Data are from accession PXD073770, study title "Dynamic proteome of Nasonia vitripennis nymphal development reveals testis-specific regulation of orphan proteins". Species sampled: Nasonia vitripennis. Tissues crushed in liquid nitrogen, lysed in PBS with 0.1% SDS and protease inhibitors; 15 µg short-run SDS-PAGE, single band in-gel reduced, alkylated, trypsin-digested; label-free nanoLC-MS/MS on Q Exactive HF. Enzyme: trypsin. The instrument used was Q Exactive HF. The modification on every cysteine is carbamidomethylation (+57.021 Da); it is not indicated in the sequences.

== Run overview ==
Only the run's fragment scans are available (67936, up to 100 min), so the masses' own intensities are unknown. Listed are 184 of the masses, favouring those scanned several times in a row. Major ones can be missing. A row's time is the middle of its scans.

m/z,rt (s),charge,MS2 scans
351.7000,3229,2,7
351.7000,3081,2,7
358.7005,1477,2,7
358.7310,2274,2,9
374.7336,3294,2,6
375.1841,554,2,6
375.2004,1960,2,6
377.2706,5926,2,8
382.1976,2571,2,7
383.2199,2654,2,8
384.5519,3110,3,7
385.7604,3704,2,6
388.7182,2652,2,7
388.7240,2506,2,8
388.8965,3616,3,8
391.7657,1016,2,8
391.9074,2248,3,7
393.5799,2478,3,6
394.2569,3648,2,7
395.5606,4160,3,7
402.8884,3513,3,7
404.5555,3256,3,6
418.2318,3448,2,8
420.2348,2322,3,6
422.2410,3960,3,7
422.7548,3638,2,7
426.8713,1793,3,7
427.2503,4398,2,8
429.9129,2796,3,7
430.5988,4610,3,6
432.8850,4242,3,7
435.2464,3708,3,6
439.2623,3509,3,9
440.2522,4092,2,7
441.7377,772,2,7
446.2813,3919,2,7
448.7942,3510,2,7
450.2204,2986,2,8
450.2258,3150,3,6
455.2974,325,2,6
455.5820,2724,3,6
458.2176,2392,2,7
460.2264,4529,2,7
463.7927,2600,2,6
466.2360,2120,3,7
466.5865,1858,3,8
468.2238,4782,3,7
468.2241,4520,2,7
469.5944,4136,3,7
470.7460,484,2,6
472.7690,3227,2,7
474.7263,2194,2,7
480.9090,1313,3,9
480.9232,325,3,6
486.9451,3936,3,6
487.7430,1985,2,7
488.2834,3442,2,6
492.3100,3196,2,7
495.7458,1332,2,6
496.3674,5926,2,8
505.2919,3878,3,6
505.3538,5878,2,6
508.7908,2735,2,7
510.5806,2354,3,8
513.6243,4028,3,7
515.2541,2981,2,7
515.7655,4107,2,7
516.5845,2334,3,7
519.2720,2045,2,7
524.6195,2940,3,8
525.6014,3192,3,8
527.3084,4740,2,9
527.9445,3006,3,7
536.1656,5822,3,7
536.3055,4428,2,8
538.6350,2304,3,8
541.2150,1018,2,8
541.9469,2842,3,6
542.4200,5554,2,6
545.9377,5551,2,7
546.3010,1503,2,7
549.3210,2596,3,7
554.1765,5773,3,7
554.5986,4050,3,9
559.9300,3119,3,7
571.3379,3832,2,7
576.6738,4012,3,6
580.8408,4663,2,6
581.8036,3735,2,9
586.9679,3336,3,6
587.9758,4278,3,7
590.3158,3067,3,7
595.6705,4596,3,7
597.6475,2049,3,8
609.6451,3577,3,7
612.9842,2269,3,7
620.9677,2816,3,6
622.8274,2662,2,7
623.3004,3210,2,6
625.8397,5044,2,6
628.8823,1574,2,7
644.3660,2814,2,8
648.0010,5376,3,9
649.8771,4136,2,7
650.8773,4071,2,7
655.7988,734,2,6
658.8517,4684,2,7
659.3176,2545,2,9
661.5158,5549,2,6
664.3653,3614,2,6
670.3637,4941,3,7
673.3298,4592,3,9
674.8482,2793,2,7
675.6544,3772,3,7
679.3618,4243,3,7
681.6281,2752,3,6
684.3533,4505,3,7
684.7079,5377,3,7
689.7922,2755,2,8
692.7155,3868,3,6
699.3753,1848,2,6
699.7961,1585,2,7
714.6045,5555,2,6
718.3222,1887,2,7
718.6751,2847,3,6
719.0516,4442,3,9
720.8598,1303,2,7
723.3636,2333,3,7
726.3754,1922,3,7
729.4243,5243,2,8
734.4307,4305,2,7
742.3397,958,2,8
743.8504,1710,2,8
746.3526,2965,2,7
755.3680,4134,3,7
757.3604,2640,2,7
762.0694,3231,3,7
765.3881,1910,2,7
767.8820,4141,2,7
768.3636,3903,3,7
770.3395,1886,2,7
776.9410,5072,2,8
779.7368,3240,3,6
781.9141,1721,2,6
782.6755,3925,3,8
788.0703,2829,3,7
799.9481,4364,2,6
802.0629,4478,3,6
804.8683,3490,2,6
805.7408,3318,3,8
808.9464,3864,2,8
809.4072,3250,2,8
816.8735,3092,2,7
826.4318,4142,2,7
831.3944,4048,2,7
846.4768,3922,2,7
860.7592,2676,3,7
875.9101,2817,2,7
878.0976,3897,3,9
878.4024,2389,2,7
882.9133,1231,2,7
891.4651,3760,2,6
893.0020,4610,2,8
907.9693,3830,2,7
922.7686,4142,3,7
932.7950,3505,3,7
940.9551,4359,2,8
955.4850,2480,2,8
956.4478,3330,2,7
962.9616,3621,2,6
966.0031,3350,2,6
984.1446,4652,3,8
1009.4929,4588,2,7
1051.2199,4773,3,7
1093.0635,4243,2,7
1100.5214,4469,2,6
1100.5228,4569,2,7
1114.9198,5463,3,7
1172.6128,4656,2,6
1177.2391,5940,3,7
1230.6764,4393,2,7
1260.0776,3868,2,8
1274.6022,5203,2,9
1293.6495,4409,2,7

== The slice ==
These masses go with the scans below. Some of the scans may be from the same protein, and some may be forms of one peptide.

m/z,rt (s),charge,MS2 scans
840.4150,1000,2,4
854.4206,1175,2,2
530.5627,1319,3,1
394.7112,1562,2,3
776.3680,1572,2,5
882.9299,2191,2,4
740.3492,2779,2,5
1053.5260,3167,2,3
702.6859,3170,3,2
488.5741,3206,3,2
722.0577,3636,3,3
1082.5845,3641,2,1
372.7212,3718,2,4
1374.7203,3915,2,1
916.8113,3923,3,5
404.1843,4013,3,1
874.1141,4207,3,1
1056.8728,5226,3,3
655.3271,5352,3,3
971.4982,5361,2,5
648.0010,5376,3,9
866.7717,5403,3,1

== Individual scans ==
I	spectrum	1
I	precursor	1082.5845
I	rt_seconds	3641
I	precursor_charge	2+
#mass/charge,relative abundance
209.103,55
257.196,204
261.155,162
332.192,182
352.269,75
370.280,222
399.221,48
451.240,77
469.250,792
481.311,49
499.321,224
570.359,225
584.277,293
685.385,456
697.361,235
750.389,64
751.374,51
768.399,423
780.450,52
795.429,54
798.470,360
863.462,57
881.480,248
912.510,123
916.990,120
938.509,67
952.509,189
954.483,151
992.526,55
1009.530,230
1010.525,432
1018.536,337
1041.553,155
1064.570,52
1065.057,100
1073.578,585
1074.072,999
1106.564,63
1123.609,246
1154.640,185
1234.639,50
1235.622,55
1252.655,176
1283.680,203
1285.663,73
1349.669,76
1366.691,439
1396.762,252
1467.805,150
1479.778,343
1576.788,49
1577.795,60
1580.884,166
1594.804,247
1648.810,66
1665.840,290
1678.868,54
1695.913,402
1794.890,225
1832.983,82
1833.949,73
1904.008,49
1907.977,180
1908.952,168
ID: KKLEADINELEIALDHANK, 0.99
Fragment annotation:
ion	m/z
p-NH3(2+)	1074.072
y4	469.250
p-H2O(2+)	1073.578
b6	685.385
y12	1366.691
y9	1010.525
y7	768.399
b15	1695.913
b7	798.470
y13	1479.778
y18(2+)	1018.536
y5	584.277
y15	1665.840
b12	1396.762
y8	881.480
y14	1594.804
y10	1123.609
y6	697.361
b18(2+)	1009.530
y16	1794.890
b5	570.359
b4	499.321
b3	370.280
b2	257.196
b11	1283.680
b17(2+)	952.509
b10	1154.640
y3	332.192
y17	1907.977
y11	1252.655
b14	1580.884
y2	261.155
b9	1041.553
y17(2+)	954.483
b13	1467.805
b8	912.510
b16(2+)	916.990
b16	1832.983
y4-H2O	451.240
y12-NH3	1349.669
b3-H2O	352.269
y15-NH3	1648.810
y7-H2O	750.389
y14-H2O+i	1577.795
y11-NH3	1235.622
internal-HA	209.103
y7-NH3	751.374
y11-H2O	1234.639
y14-H2O	1576.788
b17	1904.008
b4-H2O	481.311

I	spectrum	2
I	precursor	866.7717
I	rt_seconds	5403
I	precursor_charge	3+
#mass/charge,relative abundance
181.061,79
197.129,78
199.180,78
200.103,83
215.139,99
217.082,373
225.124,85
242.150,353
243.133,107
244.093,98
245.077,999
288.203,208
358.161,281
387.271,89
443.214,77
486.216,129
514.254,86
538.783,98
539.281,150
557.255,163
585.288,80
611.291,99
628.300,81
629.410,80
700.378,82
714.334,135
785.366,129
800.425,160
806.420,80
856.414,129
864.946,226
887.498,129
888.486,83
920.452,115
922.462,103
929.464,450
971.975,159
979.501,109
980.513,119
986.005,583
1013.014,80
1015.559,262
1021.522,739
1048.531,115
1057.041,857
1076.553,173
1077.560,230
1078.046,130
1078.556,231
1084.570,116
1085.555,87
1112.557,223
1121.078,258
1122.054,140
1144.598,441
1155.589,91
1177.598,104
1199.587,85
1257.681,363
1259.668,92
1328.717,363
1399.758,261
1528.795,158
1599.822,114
ID: DELQAALEEAEAALEQEENKVLR, 0.99
Fragment annotation:
ion	m/z
b2	245.077
y19(2+)	1057.041
y18(2+)	1021.522
y17(2+)	986.005
y16(2+)	929.464
y9	1144.598
a2	217.082
y10	1257.681
y11	1328.717
internal-LQ	242.150
b3	358.161
y8	1015.559
y12	1399.758
y20(2+)	1121.078
y15(2+)	864.946
y20-NH3(2+)	1112.557
y2	288.203
b5	557.255
y14(2+)	800.425
y13	1528.795
b4	486.216
y7	887.498
y19-NH3(2+)	1048.531
y16-H2O(2+)	920.452
y14	1599.822
internal-EL	243.133
y21(2+)	1177.598
internal-EL-CO	215.139
internal-EN	244.093
y3	387.271
internal-EL-H2O	225.124
internal-QA	200.103
y12(2+)	700.378
b6	628.300
y5	629.410
y18-NH3(2+)	1013.014
internal-ALEE	443.214

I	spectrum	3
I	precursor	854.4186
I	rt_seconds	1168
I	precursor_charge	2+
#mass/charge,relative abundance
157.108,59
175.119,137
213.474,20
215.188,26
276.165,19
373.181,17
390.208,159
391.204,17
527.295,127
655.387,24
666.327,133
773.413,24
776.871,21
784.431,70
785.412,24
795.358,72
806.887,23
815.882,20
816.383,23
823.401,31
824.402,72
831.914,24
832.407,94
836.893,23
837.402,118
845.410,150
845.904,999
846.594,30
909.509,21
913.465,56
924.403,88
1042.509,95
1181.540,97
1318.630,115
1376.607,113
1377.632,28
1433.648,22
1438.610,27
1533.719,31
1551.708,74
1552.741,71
ID: RIQEKEEEFENTR, 0.99
Fragment annotation:
ion	m/z
p-NH3(2+)	845.904
y3	390.208
p-H2O(2+)	845.410
y1	175.119
y5	666.327
b4	527.295
b10	1318.630
y9	1181.540
b8	1042.509
y7	924.403
y12	1551.708
y6	795.358
b6	784.431
y1-H2O	157.108
b7	913.465
b12	1533.719
b5	655.387
y2	276.165
y3-NH3	373.181

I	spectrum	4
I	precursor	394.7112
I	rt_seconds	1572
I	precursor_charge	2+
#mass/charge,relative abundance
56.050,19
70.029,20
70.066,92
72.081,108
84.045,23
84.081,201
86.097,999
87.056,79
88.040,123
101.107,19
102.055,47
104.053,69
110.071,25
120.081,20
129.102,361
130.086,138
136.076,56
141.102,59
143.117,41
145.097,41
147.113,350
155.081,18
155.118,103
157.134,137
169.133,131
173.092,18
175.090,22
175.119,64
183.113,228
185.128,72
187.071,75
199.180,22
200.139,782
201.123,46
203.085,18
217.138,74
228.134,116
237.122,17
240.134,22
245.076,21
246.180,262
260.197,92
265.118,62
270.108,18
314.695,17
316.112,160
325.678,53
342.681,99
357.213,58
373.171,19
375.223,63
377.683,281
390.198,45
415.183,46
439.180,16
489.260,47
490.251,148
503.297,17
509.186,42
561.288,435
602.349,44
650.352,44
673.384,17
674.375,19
ID: NLADEVK, 0.95
Fragment annotation:
ion	m/z
imm(L/I)	86.097
a2	200.139
y5	561.288
y1-H2O	129.102
y1	147.113
y2	246.180
imm(K-NH3)	84.081
internal-ADE	316.112
y4	490.251
y1-NH3	130.086
internal-LA-CO	157.134
imm(D)	88.040
b2	228.134
imm(V)	72.081
a1	87.056
internal-AD	187.071
internal-LA	185.128
y3	375.223
y3-H2O	357.213
imm(E)	102.055
internal-ADEV	415.183
imm(E-H2O)	84.045
internal-DE	245.076
imm(K)	101.107
y6	674.375

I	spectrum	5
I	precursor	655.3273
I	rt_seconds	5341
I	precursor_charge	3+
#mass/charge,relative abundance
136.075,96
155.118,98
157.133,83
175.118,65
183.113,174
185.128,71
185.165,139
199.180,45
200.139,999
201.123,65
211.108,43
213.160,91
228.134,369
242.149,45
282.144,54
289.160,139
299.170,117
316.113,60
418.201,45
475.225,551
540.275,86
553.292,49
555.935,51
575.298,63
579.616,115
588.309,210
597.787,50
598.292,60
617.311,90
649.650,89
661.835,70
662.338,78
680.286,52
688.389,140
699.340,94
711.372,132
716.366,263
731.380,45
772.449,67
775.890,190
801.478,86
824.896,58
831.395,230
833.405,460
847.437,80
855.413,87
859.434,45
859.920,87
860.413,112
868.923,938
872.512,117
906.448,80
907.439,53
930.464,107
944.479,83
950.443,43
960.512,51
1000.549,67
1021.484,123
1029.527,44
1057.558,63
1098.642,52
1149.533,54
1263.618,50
ID: NLADEVKDLLDQIGEGGR and a sodium ion in place of a proton (+21.982 Da), position not fixed by the fragments, 0.90
Fragment annotation:
ion	m/z
a2	200.139
y16(2+)	868.923
y5	475.225
y15(2+)	833.405
b2	228.134
y7	716.366
y8	831.395
y6	588.309
y14(2+)	775.890
y3	289.160
y13(2+)	711.372
b3	299.170
y16(3+)	579.616
y16-NH3(2+)	860.413
y7-NH3	699.340
y17(3+)	617.311
p-NH3(3+)	649.650
y16-H2O(2+)	859.920
y9	944.479
internal-LA-CO	157.133
y12(2+)+i	662.338
internal-LA	185.128
y12(2+)	661.835
y1	175.118
y10	1057.558
internal-ADE	316.113
y11(2+)+i	598.292
y15-NH3(2+)	824.896
b3-NH3	282.144
y15(3+)	555.935
y11(2+)	597.787
y4	418.201
internal-QI	242.149
b2-NH3	211.108

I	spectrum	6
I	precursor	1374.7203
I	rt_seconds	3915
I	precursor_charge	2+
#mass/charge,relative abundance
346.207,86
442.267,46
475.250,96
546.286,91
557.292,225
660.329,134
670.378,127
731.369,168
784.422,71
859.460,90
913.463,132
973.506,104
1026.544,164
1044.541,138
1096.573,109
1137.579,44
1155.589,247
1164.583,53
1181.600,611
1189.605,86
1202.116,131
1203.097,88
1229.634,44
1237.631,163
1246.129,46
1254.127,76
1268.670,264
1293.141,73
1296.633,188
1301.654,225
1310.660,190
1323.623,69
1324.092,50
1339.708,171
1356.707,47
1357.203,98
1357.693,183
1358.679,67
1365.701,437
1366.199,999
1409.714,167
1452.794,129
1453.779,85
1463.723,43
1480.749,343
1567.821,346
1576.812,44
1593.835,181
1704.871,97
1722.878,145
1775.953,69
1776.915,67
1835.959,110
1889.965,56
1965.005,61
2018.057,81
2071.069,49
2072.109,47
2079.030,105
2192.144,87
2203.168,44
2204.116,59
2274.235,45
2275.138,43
ID: KLEADINELEIALDHANKANAEAQK, 0.90
Fragment annotation:
ion	m/z
p-NH3(2+)	1366.199
y11	1181.600
p-H2O(2+)	1365.701
b14	1567.821
y14	1480.749
b11	1268.670
b10	1155.589
b24(2+)	1301.654
b5	557.292
y24(2+)	1310.660
y12	1296.633
y15	1593.835
b12	1339.708
y7	731.369
y13	1409.714
b9	1026.544
b23(2+)	1237.631
y16	1722.878
y10	1044.541
y6	660.329
b8	913.463
b22(2+)	1202.116
b13	1452.794
b6	670.378
y17	1835.959
y20(2+)	1096.573
y19	2079.030
y9	973.506
b15	1704.871
y4	475.250
y5	546.286
y8	859.460
y20	2192.144
y22(2+)	1189.605
y3	346.207
b18	2018.057
y23(2+)	1254.127
b24-NH3(2+)	1293.141
b7	784.422
y18	1965.005
b17	1889.965
y11-NH3	1164.583
b19-H2O	2071.069
b4	442.267
y15-NH3	1576.812
b21(2+)	1137.579
y14-NH3	1463.723

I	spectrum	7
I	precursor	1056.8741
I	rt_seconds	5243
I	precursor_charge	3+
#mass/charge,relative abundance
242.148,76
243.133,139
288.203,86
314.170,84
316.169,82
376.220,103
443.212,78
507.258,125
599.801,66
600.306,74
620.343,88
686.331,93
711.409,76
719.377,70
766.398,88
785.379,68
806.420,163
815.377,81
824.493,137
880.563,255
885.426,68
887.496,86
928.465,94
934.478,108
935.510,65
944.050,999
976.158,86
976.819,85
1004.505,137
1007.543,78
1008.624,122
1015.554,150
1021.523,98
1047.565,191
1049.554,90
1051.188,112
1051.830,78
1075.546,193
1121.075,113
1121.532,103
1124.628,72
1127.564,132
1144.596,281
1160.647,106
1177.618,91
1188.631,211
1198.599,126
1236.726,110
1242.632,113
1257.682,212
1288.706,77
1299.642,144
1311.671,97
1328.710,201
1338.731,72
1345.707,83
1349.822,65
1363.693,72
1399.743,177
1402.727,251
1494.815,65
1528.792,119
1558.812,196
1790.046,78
Against scan 2, this peptide measures about 570.31 Da heavier. Shared peaks include that scan's y9, y10, y11, y12, y13, y18(2+), y20(2+) and y21(2+). Moved by the same mass: that scan's b2 to 815.377 (b7 here), b3 to 928.465 (b8 here), b5 to 1127.564 (b10 here), b6 to 1198.599 (b11 here).
ID: LEAEKDELQAALEEAEAALEQEENKVLR, 0.90
Fragment annotation:
ion	m/z
y9	1144.596
y10	1257.682
y11	1328.710
y12	1399.743
y8	1015.554
y23(2+)	1299.642
b2	243.133
b19-NH3(2+)	1004.505
b10	1127.564
b11	1198.599
y13	1528.792
y20(2+)	1121.075
p-NH3(3+)	1051.188
y18(2+)	1021.523
b12	1311.671
b8	928.465
b6	686.331
y21(2+)	1177.618
y10-H2O(2+)	620.343
y7	887.496
y26(3+)	976.158
y2	288.203
b3	314.170
b7	815.377
b4	443.212
b11(2+)+i	600.306
y24(2+)	1363.693
b16(2+)	885.426
b14(2+)	785.379
b11(2+)	599.801

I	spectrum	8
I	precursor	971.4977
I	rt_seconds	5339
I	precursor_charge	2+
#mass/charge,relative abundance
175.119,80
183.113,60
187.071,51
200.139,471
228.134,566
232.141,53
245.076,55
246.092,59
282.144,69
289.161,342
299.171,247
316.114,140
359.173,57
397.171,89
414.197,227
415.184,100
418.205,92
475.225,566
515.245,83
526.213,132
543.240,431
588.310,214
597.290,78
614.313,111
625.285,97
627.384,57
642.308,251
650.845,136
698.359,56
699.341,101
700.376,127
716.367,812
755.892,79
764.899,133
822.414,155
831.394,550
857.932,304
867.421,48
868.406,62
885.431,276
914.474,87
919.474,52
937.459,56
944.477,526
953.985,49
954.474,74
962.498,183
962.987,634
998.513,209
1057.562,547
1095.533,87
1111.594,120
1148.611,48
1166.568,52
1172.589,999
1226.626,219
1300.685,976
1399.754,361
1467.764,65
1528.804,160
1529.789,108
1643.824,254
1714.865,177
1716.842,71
Compared with scan 5, this peptide measures about 21.98 Da lighter. Recurring here: that scan's y3, y4, y5, y6, y7, y8, y9 and y10. Shifted by that mass, divided by the ion's charge: that scan's y12(2+) to 650.845, y13(2+) to 700.376, y14(2+) to 764.899, y15(2+) to 822.414, y16(2+) to 857.932.
ID: NLADEVKDLLDQIGEGGR, 0.99
Fragment annotation:
ion	m/z
y11	1172.589
y12	1300.685
y7	716.367
p-NH3(2+)	962.987
b2	228.134
y5	475.225
y8	831.394
y10	1057.562
y9	944.477
a2	200.139
b5	543.240
y13	1399.754
y3	289.161
y16(2+)	857.932
b8	885.431
y15	1643.824
b6	642.308
b3	299.171
b4	414.197
b11	1226.626
y6	588.310
b9	998.513
p-H2O(2+)	962.498
y16	1714.865
y14	1528.804
y15(2+)	822.414
internal-ADE	316.114
y12(2+)	650.845
y14(2+)	764.899
b5-NH3	526.213
y13(2+)	700.376
b10	1111.594
a6	614.313
y7-NH3	699.341
internal-ADEV	415.184
b6-NH3	625.285
y4	418.205
b4-NH3	397.171
y17(2+)	914.474
a5	515.245
y1	175.119
y14-H2O(2+)	755.892
b3-NH3	282.144
b13	1467.764
b8-NH3	868.406
y7-H2O	698.359
internal-DE	245.076
y2	232.141
internal-AD	187.071
b8-H2O	867.421
Probable co-eluting peptide: NMITGTSQADCAVLIVAAGTGEFEAGISK [z=3] - b2 246.092, b3 359.173, y9 937.459, y11 1095.533, y12 1166.568

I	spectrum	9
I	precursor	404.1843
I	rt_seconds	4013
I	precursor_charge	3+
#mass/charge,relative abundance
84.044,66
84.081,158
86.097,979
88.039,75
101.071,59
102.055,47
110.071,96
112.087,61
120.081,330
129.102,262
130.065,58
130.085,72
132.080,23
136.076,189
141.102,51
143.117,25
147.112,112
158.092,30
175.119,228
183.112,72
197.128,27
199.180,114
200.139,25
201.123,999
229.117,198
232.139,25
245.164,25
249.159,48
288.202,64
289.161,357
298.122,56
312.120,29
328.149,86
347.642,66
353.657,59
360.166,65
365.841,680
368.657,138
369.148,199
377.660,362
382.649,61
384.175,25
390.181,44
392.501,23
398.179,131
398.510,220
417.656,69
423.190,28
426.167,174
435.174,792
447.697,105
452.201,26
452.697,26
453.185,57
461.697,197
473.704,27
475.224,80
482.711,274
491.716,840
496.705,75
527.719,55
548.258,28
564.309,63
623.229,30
Against scan 8, the neutral mass is about 731.45 Da lighter. The peaks in common include that scan's y1, y2, y3 and y5.
ID: DLLDQIGEGGR + a calcium ion in place of two protons (+37.947 Da) (site open), 0.90
Fragment annotation:
ion	m/z
a2	201.123
imm(L/I)	86.097
y9(2+)	491.716
y8(2+)	435.174
y10(3+)	365.841
y3	289.161
y9-H2O(2+)	482.711
y1	175.119
p-NH3(3+)	398.510
b2	229.117
y8-H2O(2+)	426.167
p-H2O(3+)	398.179
y9(3+)	328.149
y5	475.224
a1	88.039
imm(E-H2O)	84.044
imm(R-NH3)	112.087
imm(Q)	101.071
imm(E)	102.055
b5	623.229
y1-NH3	158.092
y10(2+)	548.258
y2	232.139

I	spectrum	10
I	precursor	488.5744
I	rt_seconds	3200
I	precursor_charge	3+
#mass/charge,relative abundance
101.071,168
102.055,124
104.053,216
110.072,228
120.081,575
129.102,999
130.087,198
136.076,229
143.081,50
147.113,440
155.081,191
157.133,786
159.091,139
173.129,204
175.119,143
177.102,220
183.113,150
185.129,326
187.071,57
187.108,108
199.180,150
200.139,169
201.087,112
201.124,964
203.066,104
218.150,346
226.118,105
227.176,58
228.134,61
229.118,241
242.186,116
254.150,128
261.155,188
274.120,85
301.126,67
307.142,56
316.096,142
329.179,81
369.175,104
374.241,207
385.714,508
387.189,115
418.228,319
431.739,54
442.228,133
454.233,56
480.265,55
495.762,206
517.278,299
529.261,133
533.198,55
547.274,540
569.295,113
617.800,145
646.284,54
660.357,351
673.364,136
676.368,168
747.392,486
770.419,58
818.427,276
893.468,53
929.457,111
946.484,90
ID: ALDSMQASLEAEAK, 0.99
Fragment annotation:
ion	m/z
y1-H2O	129.102
y2-NH3	201.124
a2	157.133
y5	547.274
y7	747.392
y1	147.113
y6	660.357
y2	218.150
b2	185.129
y4	418.228
y8	818.427
internal-LD	229.118
imm(M)	104.053
y1-NH3	130.087
y2-H2O	200.139
imm(Q)	101.071
y5-H2O	529.261
imm(E)	102.055
b4	387.189
internal-EA	201.087
y9-NH3	929.457
internal-DS	203.066
b4-H2O	369.175
y9	946.484
y3-H2O	329.179
b6	646.284

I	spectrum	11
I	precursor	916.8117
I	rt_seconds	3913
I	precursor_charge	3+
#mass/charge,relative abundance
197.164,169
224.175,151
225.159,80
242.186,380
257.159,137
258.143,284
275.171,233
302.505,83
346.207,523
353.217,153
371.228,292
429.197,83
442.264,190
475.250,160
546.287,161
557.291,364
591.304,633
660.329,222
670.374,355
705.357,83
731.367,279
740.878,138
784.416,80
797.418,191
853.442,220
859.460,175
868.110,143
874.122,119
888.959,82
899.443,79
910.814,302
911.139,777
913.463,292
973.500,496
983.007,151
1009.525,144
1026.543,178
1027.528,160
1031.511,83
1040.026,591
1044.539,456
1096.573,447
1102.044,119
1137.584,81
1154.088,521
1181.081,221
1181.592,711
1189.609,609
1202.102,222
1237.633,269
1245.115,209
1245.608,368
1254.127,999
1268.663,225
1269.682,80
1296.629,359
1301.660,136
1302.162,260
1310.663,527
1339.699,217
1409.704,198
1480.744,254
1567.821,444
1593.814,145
The same neutral mass as scan 6, at another charge and at about the same time. The peaks in common include that scan's y12, y13, y14, y15, y20(2+), y22(2+), y23(2+) and y24(2+).
ID: KLEADINELEIALDHANKANAEAQK, 0.99
Fragment annotation:
ion	m/z
y23(2+)	1254.127
p-NH3(3+)	911.139
y11	1181.592
y11(2+)	591.304
y22(2+)	1189.609
y19(2+)	1040.026
y24(2+)	1310.663
y3	346.207
y21(2+)	1154.088
y9	973.500
y10	1044.539
y20(2+)	1096.573
b14	1567.821
b2	242.186
y23-NH3(2+)	1245.608
b5	557.291
y12	1296.629
b6	670.374
p-H2O(3+)	910.814
b8	913.463
b3	371.228
y2-NH3	258.143
y7	731.367
b23(2+)	1237.633
y24-NH3(2+)	1302.162
y14	1480.744
y2	275.171
b11	1268.663
b22(2+)	1202.102
y6	660.329
y22-NH3(2+)	1181.081
b12	1339.699
y23-H2O(2+)	1245.115
y13	1409.704
y15(2+)	797.418
b4	442.264
b9	1026.543
y8	859.460
y5	546.287
y10-NH3	1027.528
y4	475.250
b3-H2O	353.217
y18(2+)	983.007
b2-H2O	224.175
y15	1593.814
b18(2+)	1009.525
y14(2+)	740.878
y2-H2O	257.159
b24(2+)	1301.660
internal-LEAD	429.197
y13(2+)	705.357
y19-NH3(2+)	1031.511
b21(2+)	1137.584
b7	784.416
b2-NH3	225.159

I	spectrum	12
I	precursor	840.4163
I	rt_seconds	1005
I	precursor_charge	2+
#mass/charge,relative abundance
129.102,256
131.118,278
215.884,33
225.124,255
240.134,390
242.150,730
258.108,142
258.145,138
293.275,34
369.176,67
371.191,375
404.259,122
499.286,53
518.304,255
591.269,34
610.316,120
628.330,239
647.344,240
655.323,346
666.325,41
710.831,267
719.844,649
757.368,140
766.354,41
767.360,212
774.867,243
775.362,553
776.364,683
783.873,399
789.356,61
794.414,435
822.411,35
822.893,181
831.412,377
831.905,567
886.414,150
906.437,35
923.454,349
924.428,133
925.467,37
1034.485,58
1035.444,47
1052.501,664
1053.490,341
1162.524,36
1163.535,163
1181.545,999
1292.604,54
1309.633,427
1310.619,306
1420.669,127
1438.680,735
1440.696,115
ID: IQEKEEEFENTRK, 0.99
Fragment annotation:
ion	m/z
y9	1181.545
y11	1438.680
b2	242.150
y8	1052.501
y11(2+)	719.844
p-NH3(2+)	831.905
y12-NH3(2+)	775.362
y6	794.414
y10	1309.633
y12(2+)	783.873
internal-EK-H2O	240.134
p-H2O(2+)	831.412
b3	371.191
y7	923.454
y10(2+)	655.323
y11-H2O(2+)	710.831
y1-H2O	129.102
y4	518.304
b2-NH3	225.124
y12-H2O(2+)	774.867
y5	647.344
b5	628.330
b12(2+)	767.360
y9-H2O	1163.535
b7	886.414
internal-QE	258.108
b6	757.368
internal-EK	258.145
y11-H2O	1420.669
y3	404.259
b5-H2O	610.316
y8-H2O	1034.485
y10-NH3	1292.604
b4	499.286
b9	1162.524
y7-NH3	906.437
y9(2+)	591.269

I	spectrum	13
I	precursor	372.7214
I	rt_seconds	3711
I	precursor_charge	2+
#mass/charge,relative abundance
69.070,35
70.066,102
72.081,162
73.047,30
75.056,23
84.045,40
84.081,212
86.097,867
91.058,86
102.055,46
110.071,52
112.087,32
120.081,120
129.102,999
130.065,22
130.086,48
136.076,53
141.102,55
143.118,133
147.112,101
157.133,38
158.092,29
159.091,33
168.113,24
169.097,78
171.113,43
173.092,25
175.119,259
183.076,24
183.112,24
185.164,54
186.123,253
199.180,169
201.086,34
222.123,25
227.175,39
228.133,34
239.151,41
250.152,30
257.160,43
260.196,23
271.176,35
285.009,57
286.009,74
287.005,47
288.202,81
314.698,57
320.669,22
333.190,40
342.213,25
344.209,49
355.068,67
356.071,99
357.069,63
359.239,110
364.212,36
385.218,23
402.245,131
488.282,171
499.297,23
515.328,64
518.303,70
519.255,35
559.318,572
ID: GKAEALR, 0.99
Fragment annotation:
ion	m/z
imm(L/I)	86.097
y5	559.318
y1	175.119
b2	186.123
imm(K-NH3)	84.081
y4	488.282
y3	359.239
y2	288.202
b2-NH3	169.097
y6(2+)	344.209
imm(E)	102.055
b3	257.160
b3-H2O	239.151
imm(E-H2O)	84.045
p-NH3(2+)	364.212
y2-NH3	271.176
internal-AE	201.086
imm(R-NH3)	112.087
y1-NH3	158.092
internal-AE-CO	173.092
y3-NH3	342.213
b2-H2O	168.113
internal-AE-H2O	183.076

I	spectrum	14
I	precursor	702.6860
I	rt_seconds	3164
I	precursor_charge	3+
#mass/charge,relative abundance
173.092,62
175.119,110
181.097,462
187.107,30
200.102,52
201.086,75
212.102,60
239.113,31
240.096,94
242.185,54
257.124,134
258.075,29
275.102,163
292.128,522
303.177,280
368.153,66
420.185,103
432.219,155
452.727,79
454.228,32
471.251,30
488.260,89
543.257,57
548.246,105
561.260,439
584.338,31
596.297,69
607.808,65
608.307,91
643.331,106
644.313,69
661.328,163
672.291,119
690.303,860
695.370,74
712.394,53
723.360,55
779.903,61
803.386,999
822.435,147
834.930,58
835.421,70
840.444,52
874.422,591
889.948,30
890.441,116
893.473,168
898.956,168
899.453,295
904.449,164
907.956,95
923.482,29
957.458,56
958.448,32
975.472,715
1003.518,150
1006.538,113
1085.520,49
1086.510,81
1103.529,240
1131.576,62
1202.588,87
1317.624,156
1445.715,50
ID: YQQQLKDVQTALEEEQR, 0.99
Fragment annotation:
ion	m/z
y6	803.386
y5	690.303
y8	975.472
y7	874.422
b2	292.128
y4	561.260
y15-NH3(2+)	899.453
y2	303.177
y9	1103.529
y15-H2O(2+)	898.956
b7	904.449
b2-NH3	275.102
b5	661.328
y11	1317.624
y3	432.219
b8	1003.518
internal-QQ	257.124
y5-H2O	672.291
y1	175.119
b4	548.246
b3	420.185
y15(2+)	907.956
b10-NH3(2+)	608.307
y10	1202.588
y9-NH3	1086.510
b7(2+)	452.727
y14-NH3(2+)	835.421
b10-H2O(2+)	607.808
b9	1131.576
internal-TA	173.092
y13(2+)	779.903
y14-H2O(2+)	834.930
y8-H2O	957.458
y12(2+)	723.360
internal-LK	242.185
y12	1445.715
y9-H2O	1085.520
y8-NH3	958.448
internal-KDVQ	471.251

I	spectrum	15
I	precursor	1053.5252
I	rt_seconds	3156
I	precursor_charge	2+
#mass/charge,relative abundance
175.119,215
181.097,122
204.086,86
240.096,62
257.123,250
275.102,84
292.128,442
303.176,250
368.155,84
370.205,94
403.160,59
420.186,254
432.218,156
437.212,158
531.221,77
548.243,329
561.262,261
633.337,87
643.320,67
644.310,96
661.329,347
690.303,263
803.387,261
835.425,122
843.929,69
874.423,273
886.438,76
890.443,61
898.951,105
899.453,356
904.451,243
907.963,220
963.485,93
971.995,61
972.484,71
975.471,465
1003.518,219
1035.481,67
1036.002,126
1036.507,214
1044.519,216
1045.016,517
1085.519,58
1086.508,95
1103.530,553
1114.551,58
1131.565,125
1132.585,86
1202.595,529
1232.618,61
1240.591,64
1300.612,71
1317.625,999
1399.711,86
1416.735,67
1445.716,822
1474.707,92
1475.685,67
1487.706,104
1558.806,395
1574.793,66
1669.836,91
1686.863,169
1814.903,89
Same neutral mass as scan 14, at another charge and at about the same time. Recurring here: scan 14's y6, y7, y8, y9, y10, y11, y12 and y15(2+).
ID: YQQQLKDVQTALEEEQR, 0.99
Fragment annotation:
ion	m/z
y11	1317.625
y12	1445.716
y9	1103.530
y10	1202.595
p-NH3(2+)	1045.016
y8	975.471
b2	292.128
y13	1558.806
y15-NH3(2+)	899.453
b5	661.329
b4	548.243
y7	874.423
y5	690.303
y4	561.262
y6	803.387
b3	420.186
internal-QQ	257.123
y2	303.176
b7	904.451
y15(2+)	907.963
b8	1003.518
p-H2O(2+)	1044.519
y1	175.119
y14	1686.863
y3	432.218
b9	1131.565
y14-NH3(2+)	835.425
y15-H2O(2+)	898.951
y9-NH3	1086.508
internal-QQL	370.205
y16-NH3(2+)	963.485
y14-NH3	1669.836
y15	1814.903
a5	633.337
b12-NH3	1399.711
b2-NH3	275.102
b4-NH3	531.221
b7-H2O	886.438
y14(2+)	843.929
b12	1416.735
b5-H2O	643.320
b10	1232.618
y16(2+)	971.995
b3-NH3	403.160
y9-H2O	1085.519
b9-NH3	1114.551

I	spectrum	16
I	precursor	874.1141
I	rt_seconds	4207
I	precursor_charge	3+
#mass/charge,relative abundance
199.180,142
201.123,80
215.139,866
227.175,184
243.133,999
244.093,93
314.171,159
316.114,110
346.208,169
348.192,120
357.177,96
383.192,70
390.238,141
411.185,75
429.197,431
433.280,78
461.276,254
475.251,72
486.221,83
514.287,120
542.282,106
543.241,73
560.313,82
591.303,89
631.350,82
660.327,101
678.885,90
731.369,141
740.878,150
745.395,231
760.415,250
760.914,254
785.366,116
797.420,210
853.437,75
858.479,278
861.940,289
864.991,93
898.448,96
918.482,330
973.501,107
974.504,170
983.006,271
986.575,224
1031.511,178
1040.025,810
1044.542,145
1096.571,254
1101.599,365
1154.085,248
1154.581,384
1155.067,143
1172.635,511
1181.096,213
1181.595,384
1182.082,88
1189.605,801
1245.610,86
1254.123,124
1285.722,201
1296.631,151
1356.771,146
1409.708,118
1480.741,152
Relative to scan 11, the neutral mass is about 128.09 Da lighter. Shared peaks include that scan's y14(2+), y15(2+), y18(2+), y19(2+), y20(2+), y21(2+), y22(2+) and y23(2+). Shifted by that mass: that scan's b3 to 243.133 (b2 here), b4 to 314.171 (b3 here), b5 to 429.197 (b4 here), b6 to 542.282 (b5 here), b8 to 785.366 (b7 here).
ID: LEADINELEIALDHANKANAEAQK, 0.99
Fragment annotation:
ion	m/z
b2	243.133
a2	215.139
y19(2+)	1040.025
y22(2+)	1189.605
b4	429.197
y21(2+)+i	1154.581
y11	1181.595
y17(2+)	918.482
y16(2+)	861.940
y18(2+)	983.006
y20(2+)	1096.571
y21(2+)	1154.085
y22-NH3(2+)	1181.096
y15(2+)	797.420
y19-NH3(2+)	1031.511
y3	346.208
b3	314.171
y14	1480.741
y12	1296.631
y14(2+)	740.878
y10	1044.542
y7	731.369
y23(2+)	1254.123
a5	514.287
y13	1409.708
b7	785.366
internal-EAD	316.114
y9	973.501
b5	542.282
y6	660.327
b8	898.448
y7-H2O(2+)	357.177
internal-NE	244.093
y11(2+)	591.303
y23-NH3(2+)	1245.610
internal-NELE	486.221
b4-H2O	411.185
y16-NH3(2+)	853.437
y4	475.251

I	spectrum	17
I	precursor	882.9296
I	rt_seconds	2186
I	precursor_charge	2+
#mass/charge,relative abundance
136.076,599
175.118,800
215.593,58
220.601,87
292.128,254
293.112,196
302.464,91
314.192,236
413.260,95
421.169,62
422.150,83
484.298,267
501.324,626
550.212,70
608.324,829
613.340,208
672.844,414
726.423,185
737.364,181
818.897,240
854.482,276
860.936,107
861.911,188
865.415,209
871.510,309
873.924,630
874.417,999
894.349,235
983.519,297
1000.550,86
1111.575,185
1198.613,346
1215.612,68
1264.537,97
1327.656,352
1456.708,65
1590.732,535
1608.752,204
ID: GAYEESQEQLEAVRR, 0.99
Fragment annotation:
ion	m/z
p-NH3(2+)	874.417
y10(2+)	608.324
y1	175.118
p-H2O(2+)	873.924
y4	501.324
imm(Y)	136.076
b14	1590.732
y11(2+)	672.844
y11-NH3	1327.656
y10-NH3	1198.613
y7	871.510
y8-NH3	983.519
y7-NH3	854.482
y4-NH3	484.298
b3	292.128
y13(2+)	818.897
y2-NH3	314.192
b8	894.349
y5-NH3	613.340
internal-YE	293.112
y9-NH3	1111.575
y6-NH3	726.423
y12(2+)	737.364
b11	1264.537
y3-NH3	413.260
y8	1000.550
b5	550.212
y12-NH3	1456.708
b4	421.169

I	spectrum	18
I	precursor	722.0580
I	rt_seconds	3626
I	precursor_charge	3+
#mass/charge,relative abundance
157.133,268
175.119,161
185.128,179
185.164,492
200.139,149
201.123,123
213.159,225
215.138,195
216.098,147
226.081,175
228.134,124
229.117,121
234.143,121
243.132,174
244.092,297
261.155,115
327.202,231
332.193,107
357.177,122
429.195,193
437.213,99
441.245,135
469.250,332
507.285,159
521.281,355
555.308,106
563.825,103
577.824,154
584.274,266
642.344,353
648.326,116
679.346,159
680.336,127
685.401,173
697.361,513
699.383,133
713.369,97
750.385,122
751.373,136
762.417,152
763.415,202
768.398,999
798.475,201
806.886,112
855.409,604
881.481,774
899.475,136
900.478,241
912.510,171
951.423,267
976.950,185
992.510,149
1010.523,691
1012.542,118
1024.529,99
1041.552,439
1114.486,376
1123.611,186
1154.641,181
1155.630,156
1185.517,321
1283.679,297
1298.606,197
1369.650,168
Same neutral mass as scan 1, in a different charge state and at about the same time. Shared peaks include scan 1's y3, y4, y5, y6, y7, y8, y9 and y10.
ID: KKLEADINELEIALDHANK, 0.99
Fragment annotation:
ion	m/z
y7	768.398
y8	881.481
y9	1010.523
y6	697.361
b9	1041.552
b9(2+)	521.281
b11(2+)	642.344
y4	469.250
internal-NE	244.092
b11	1283.679
internal-IA-CO	157.133
y5	584.274
b7	798.475
internal-LE-CO	215.138
internal-LEAD	429.195
y10	1123.611
b10	1154.641
internal-IA	185.128
internal-NE-H2O	226.081
internal-LE	243.132
b8	912.510
y6-H2O	679.346
b10(2+)	577.824
internal-IN-CO	200.139
y9-H2O	992.510
internal-NE-CO	216.098
y7-NH3	751.373
y8(2+)	441.245
y6-NH3	680.336
internal-IN	228.134
internal-DI-CO	201.123
internal-INE	357.177
y7-H2O	750.385
internal-DI	229.117
y2	261.155
y3	332.193
internal-ALDH	437.213
b9-NH3	1024.529
Probable co-eluting peptide: VINEPTAAALAYGMDKTEDR [z=3] - y1 175.119, b2 213.159, b3 327.202, y5 648.326, y8 951.423, y9 1114.486, y10 1185.517, y11 1298.606

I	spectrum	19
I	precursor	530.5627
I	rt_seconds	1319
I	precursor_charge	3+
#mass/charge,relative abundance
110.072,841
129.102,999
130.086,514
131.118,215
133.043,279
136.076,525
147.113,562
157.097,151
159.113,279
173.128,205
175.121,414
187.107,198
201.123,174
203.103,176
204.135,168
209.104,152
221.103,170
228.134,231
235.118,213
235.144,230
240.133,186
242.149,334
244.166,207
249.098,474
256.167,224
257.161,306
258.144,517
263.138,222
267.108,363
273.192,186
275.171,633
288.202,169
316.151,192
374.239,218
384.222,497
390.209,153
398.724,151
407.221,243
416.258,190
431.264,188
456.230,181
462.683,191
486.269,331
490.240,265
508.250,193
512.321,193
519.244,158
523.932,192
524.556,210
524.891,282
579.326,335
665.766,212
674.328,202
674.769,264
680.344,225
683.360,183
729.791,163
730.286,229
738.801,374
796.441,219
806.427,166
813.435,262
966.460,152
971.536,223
Relative to scan 12, the neutral mass is about 90.15 Da lighter. The peaks in common include that scan's b2. Moved by the same mass, divided by the ion's charge: that scan's y11(2+) to 674.769 (y10(2+) here), y12(2+) to 738.801 (y11(2+) here).
ID: IQEKEEEFENTR, carrying a calcium ion in place of two protons (+37.947 Da) at an undetermined site, 0.90
Fragment annotation:
ion	m/z
y1	175.121
y11(2+)	738.801
b2	242.149
p-NH3(3+)	524.891
y10(2+)	674.769
y11-NH3(2+)	730.286
y10-H2O(2+)	665.766
p-H2O(3+)	524.556
b7(2+)	462.683
y11-H2O(2+)	729.791
y3	390.209

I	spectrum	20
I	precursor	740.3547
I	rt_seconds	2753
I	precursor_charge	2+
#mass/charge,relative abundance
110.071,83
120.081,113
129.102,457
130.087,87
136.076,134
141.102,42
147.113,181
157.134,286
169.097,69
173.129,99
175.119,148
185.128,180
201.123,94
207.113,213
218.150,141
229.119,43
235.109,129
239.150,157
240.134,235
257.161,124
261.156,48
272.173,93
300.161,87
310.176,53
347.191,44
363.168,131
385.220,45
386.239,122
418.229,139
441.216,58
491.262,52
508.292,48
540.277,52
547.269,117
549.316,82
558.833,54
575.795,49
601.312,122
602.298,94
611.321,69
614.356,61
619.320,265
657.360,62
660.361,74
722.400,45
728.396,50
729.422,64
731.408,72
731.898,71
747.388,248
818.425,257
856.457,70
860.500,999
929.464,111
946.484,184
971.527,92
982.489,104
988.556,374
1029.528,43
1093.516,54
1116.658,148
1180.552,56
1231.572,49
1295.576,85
Relative to scan 10, this peptide measures about 15.99 Da heavier. Recurring here: that scan's y1, y2, y4, y5, y6, y7, y8 and y9.
ID: ALDSM(ox)QASLEAEAK, 0.99
Fragment annotation:
ion	m/z
y1-H2O	129.102
a2	157.134
y8	818.425
y7	747.388
y9	946.484
y1	147.113
b2	185.128
y2	218.150
y4	418.229
y5	547.269
y9-NH3	929.464
y2-NH3	201.123
y1-NH3	130.087
y12	1295.576
y6	660.361
y11	1180.552
y10	1093.516
y12-CH4SO	1231.572
y3	347.191
y10-CH4SO	1029.528
Probable co-eluting peptide: SFQKQPTIFLNR [z=2] - y1 175.119, b2 235.109, b3 363.168, b4 491.262, y4 549.316, b5 619.320, y7 860.500, y8 988.556, y9 1116.658

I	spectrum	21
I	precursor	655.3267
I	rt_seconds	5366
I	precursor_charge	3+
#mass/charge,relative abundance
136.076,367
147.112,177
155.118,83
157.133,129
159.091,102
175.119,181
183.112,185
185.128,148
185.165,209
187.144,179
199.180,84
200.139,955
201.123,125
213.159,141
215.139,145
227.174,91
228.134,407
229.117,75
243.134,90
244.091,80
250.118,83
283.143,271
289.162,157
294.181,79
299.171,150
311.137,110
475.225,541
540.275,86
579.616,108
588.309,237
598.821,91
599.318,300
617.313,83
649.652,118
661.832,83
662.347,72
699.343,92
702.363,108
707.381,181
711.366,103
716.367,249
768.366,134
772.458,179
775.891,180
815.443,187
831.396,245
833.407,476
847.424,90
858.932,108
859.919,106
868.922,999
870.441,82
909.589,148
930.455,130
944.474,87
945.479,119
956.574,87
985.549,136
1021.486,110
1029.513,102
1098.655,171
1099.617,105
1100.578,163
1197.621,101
The same precursor as scan 5 and at about the same time. Shared peaks include that scan's y9, y12(2+), y13(2+), y14(2+), y15(2+), y16(2+), y16(3+) and y17(3+).
ID: NLADEVKDLLDQIGEGGR, carrying a sodium ion in place of a proton (+21.982 Da) at an undetermined site, 0.90
Fragment annotation:
ion	m/z
y16(2+)	868.922
a2	200.139
y5	475.225
y15(2+)	833.407
b2	228.134
y7	716.367
y8	831.396
y6	588.309
y1	175.119
y14(2+)	775.891
y3	289.162
b3	299.171
internal-LA	185.128
internal-LA-CO	157.133
internal-EV-CO	201.123
p-NH3(3+)	649.652
y16(3+)	579.616
y13-H2O(2+)	702.363
y16-H2O(2+)	859.919
y13(2+)	711.366
y7-NH3	699.343
internal-LL	227.174
y9	944.474
internal-LL-CO	199.180
y17(3+)	617.313
y12(2+)	661.832
internal-DQ	244.091
internal-EV	229.117

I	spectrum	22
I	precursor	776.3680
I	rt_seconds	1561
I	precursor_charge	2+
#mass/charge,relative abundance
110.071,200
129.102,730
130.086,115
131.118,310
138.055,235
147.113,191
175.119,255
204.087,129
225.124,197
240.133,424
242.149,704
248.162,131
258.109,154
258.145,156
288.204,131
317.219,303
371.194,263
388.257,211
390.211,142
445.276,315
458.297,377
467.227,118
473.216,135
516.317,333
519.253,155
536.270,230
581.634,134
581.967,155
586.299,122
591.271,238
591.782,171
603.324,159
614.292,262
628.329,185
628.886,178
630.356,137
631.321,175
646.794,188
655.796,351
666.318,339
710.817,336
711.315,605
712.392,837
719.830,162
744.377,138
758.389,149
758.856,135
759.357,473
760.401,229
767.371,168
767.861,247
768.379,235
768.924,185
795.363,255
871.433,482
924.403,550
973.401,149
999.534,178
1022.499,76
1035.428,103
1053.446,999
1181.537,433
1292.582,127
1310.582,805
Against scan 19, this peptide measures about 37.94 Da lighter. The peaks in common include scan 19's b2, y1 and y3. Shifted by that mass, divided by the ion's charge: that scan's y10(2+) to 655.796, y11(2+) to 719.830.
ID: IQEKEEEFENTR, 0.99
Fragment annotation:
ion	m/z
y8	1053.446
y10	1310.582
b2	242.149
y11-NH3(2+)	711.315
y7	924.403
y9	1181.537
internal-EK-H2O	240.133
y10(2+)	655.796
y5	666.318
y11-H2O(2+)	710.817
b3	371.194
y6	795.363
y1	175.119
p-NH3(2+)	767.861
y9(2+)	591.271
b2-NH3	225.124
y10-H2O(2+)	646.794
b5	628.329
p-H2O(2+)	767.371
y11(2+)	719.830
internal-EK	258.145
y4	519.253
internal-QE	258.109
y3	390.211
y10-H2O	1292.582
y8-H2O	1035.428

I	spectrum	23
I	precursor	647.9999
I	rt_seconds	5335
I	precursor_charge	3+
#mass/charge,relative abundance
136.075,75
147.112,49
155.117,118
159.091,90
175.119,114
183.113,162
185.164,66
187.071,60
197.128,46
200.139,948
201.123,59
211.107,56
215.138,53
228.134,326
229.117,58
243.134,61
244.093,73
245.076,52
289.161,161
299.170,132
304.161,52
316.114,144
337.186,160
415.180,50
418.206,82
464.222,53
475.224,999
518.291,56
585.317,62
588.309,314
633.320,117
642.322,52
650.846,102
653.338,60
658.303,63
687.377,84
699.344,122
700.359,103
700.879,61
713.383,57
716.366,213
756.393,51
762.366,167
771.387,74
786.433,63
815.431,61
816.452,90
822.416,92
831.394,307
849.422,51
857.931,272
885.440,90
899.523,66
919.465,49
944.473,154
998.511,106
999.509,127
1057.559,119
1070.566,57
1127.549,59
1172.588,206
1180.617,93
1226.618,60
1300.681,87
Same neutral mass as scan 8, at another charge and at about the same time. The peaks in common include scan 8's y8, y9, y10, y11, y12, y12(2+), y15(2+) and y16(2+).
ID: NLADEVKDLLDQIGEGGR, 0.99
Fragment annotation:
ion	m/z
y5	475.224
a2	200.139
b2	228.134
y6	588.309
y8	831.394
y16(2+)	857.931
y7	716.366
y11	1172.588
y3	289.161
y9	944.473
internal-ADE	316.114
b3	299.170
b9+i	999.509
y7-NH3	699.344
y10	1057.559
y1	175.119
b9	998.511
y12(2+)	650.846
y15(2+)	822.416
y12	1300.681
y4	418.206
internal-DQ	244.093
b11	1226.618
internal-AD	187.071
internal-EV-CO	201.123
internal-EV	229.117
b2-NH3	211.107
internal-DE	245.076
y16-NH3(2+)	849.422
y14-NH3(2+)	756.393
internal-ADEV	415.180

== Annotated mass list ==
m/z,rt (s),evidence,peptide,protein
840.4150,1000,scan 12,IQEKEEEFENTRK,"Myosin heavy chain, muscle (A0A7M7QTN5)"
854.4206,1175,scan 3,RIQEKEEEFENTR,"Myosin heavy chain, muscle (A0A7M7QTN5)"
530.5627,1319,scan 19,"IQEKEEEFENTR plus a calcium ion in place of two protons (+37.947 Da), site not determined","Myosin heavy chain, muscle (A0A7M7QTN5)"
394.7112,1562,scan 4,NLADEVK,"Myosin heavy chain, muscle (A0A7M7QTN5)"
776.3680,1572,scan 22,IQEKEEEFENTR,"Myosin heavy chain, muscle (A0A7M7QTN5)"
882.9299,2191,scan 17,GAYEESQEQLEAVRR,"Myosin heavy chain, muscle (A0A7M7QTN5)"
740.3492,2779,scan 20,ALDSM(ox)QASLEAEAK,"Myosin heavy chain, muscle (A0A7M7QTN5)"
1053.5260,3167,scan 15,YQQQLKDVQTALEEEQR,"Myosin heavy chain, muscle (A0A7M7QTN5)"
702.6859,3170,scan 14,YQQQLKDVQTALEEEQR,"Myosin heavy chain, muscle (A0A7M7QTN5)"
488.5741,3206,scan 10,ALDSMQASLEAEAK,"Myosin heavy chain, muscle (A0A7M7QTN5)"
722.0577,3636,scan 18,KKLEADINELEIALDHANK,"Myosin heavy chain, muscle (A0A7M7QTN5)"
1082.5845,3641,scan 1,KKLEADINELEIALDHANK,"Myosin heavy chain, muscle (A0A7M7QTN5)"
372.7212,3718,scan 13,GKAEALR,"Myosin heavy chain, muscle (A0A7M7QTN5)"
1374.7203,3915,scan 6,KLEADINELEIALDHANKANAEAQK,"Myosin heavy chain, muscle (A0A7M7QTN5)"
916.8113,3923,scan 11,KLEADINELEIALDHANKANAEAQK,"Myosin heavy chain, muscle (A0A7M7QTN5)"
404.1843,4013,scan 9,"DLLDQIGEGGR plus a calcium ion in place of two protons (+37.947 Da), site not determined","Myosin heavy chain, muscle (A0A7M7QTN5)"
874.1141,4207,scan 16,LEADINELEIALDHANKANAEAQK,"Myosin heavy chain, muscle (A0A7M7QTN5)"
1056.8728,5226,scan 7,LEAEKDELQAALEEAEAALEQEENKVLR,"Myosin heavy chain, muscle (A0A7M7QTN5)"
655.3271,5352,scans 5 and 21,NLADEVKDLLDQIGEGGR with a sodium ion in place of a proton (+21.982 Da); the site is not settled,"Myosin heavy chain, muscle (A0A7M7QTN5)"
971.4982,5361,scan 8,NLADEVKDLLDQIGEGGR,"Myosin heavy chain, muscle (A0A7M7QTN5)"
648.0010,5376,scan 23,NLADEVKDLLDQIGEGGR,"Myosin heavy chain, muscle (A0A7M7QTN5)"
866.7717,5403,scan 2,DELQAALEEAEAALEQEENKVLR,"Myosin heavy chain, muscle (A0A7M7QTN5)"

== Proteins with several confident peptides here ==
- Scans 1, 2, 3, 4, 5, 6, 7, 8, 9, 10, 11, 12, 13, 14, 15, 16, 17, 18, 19, 20, 21, 22 and 23: 15 peptides of Myosin heavy chain, muscle (A0A7M7QTN5). These scans cover residues 1488-1502, 1506-1523, 1535-1562, 1577-1590, 1595-1615, 1618-1643 and 1648-1664 of its 1965 residues.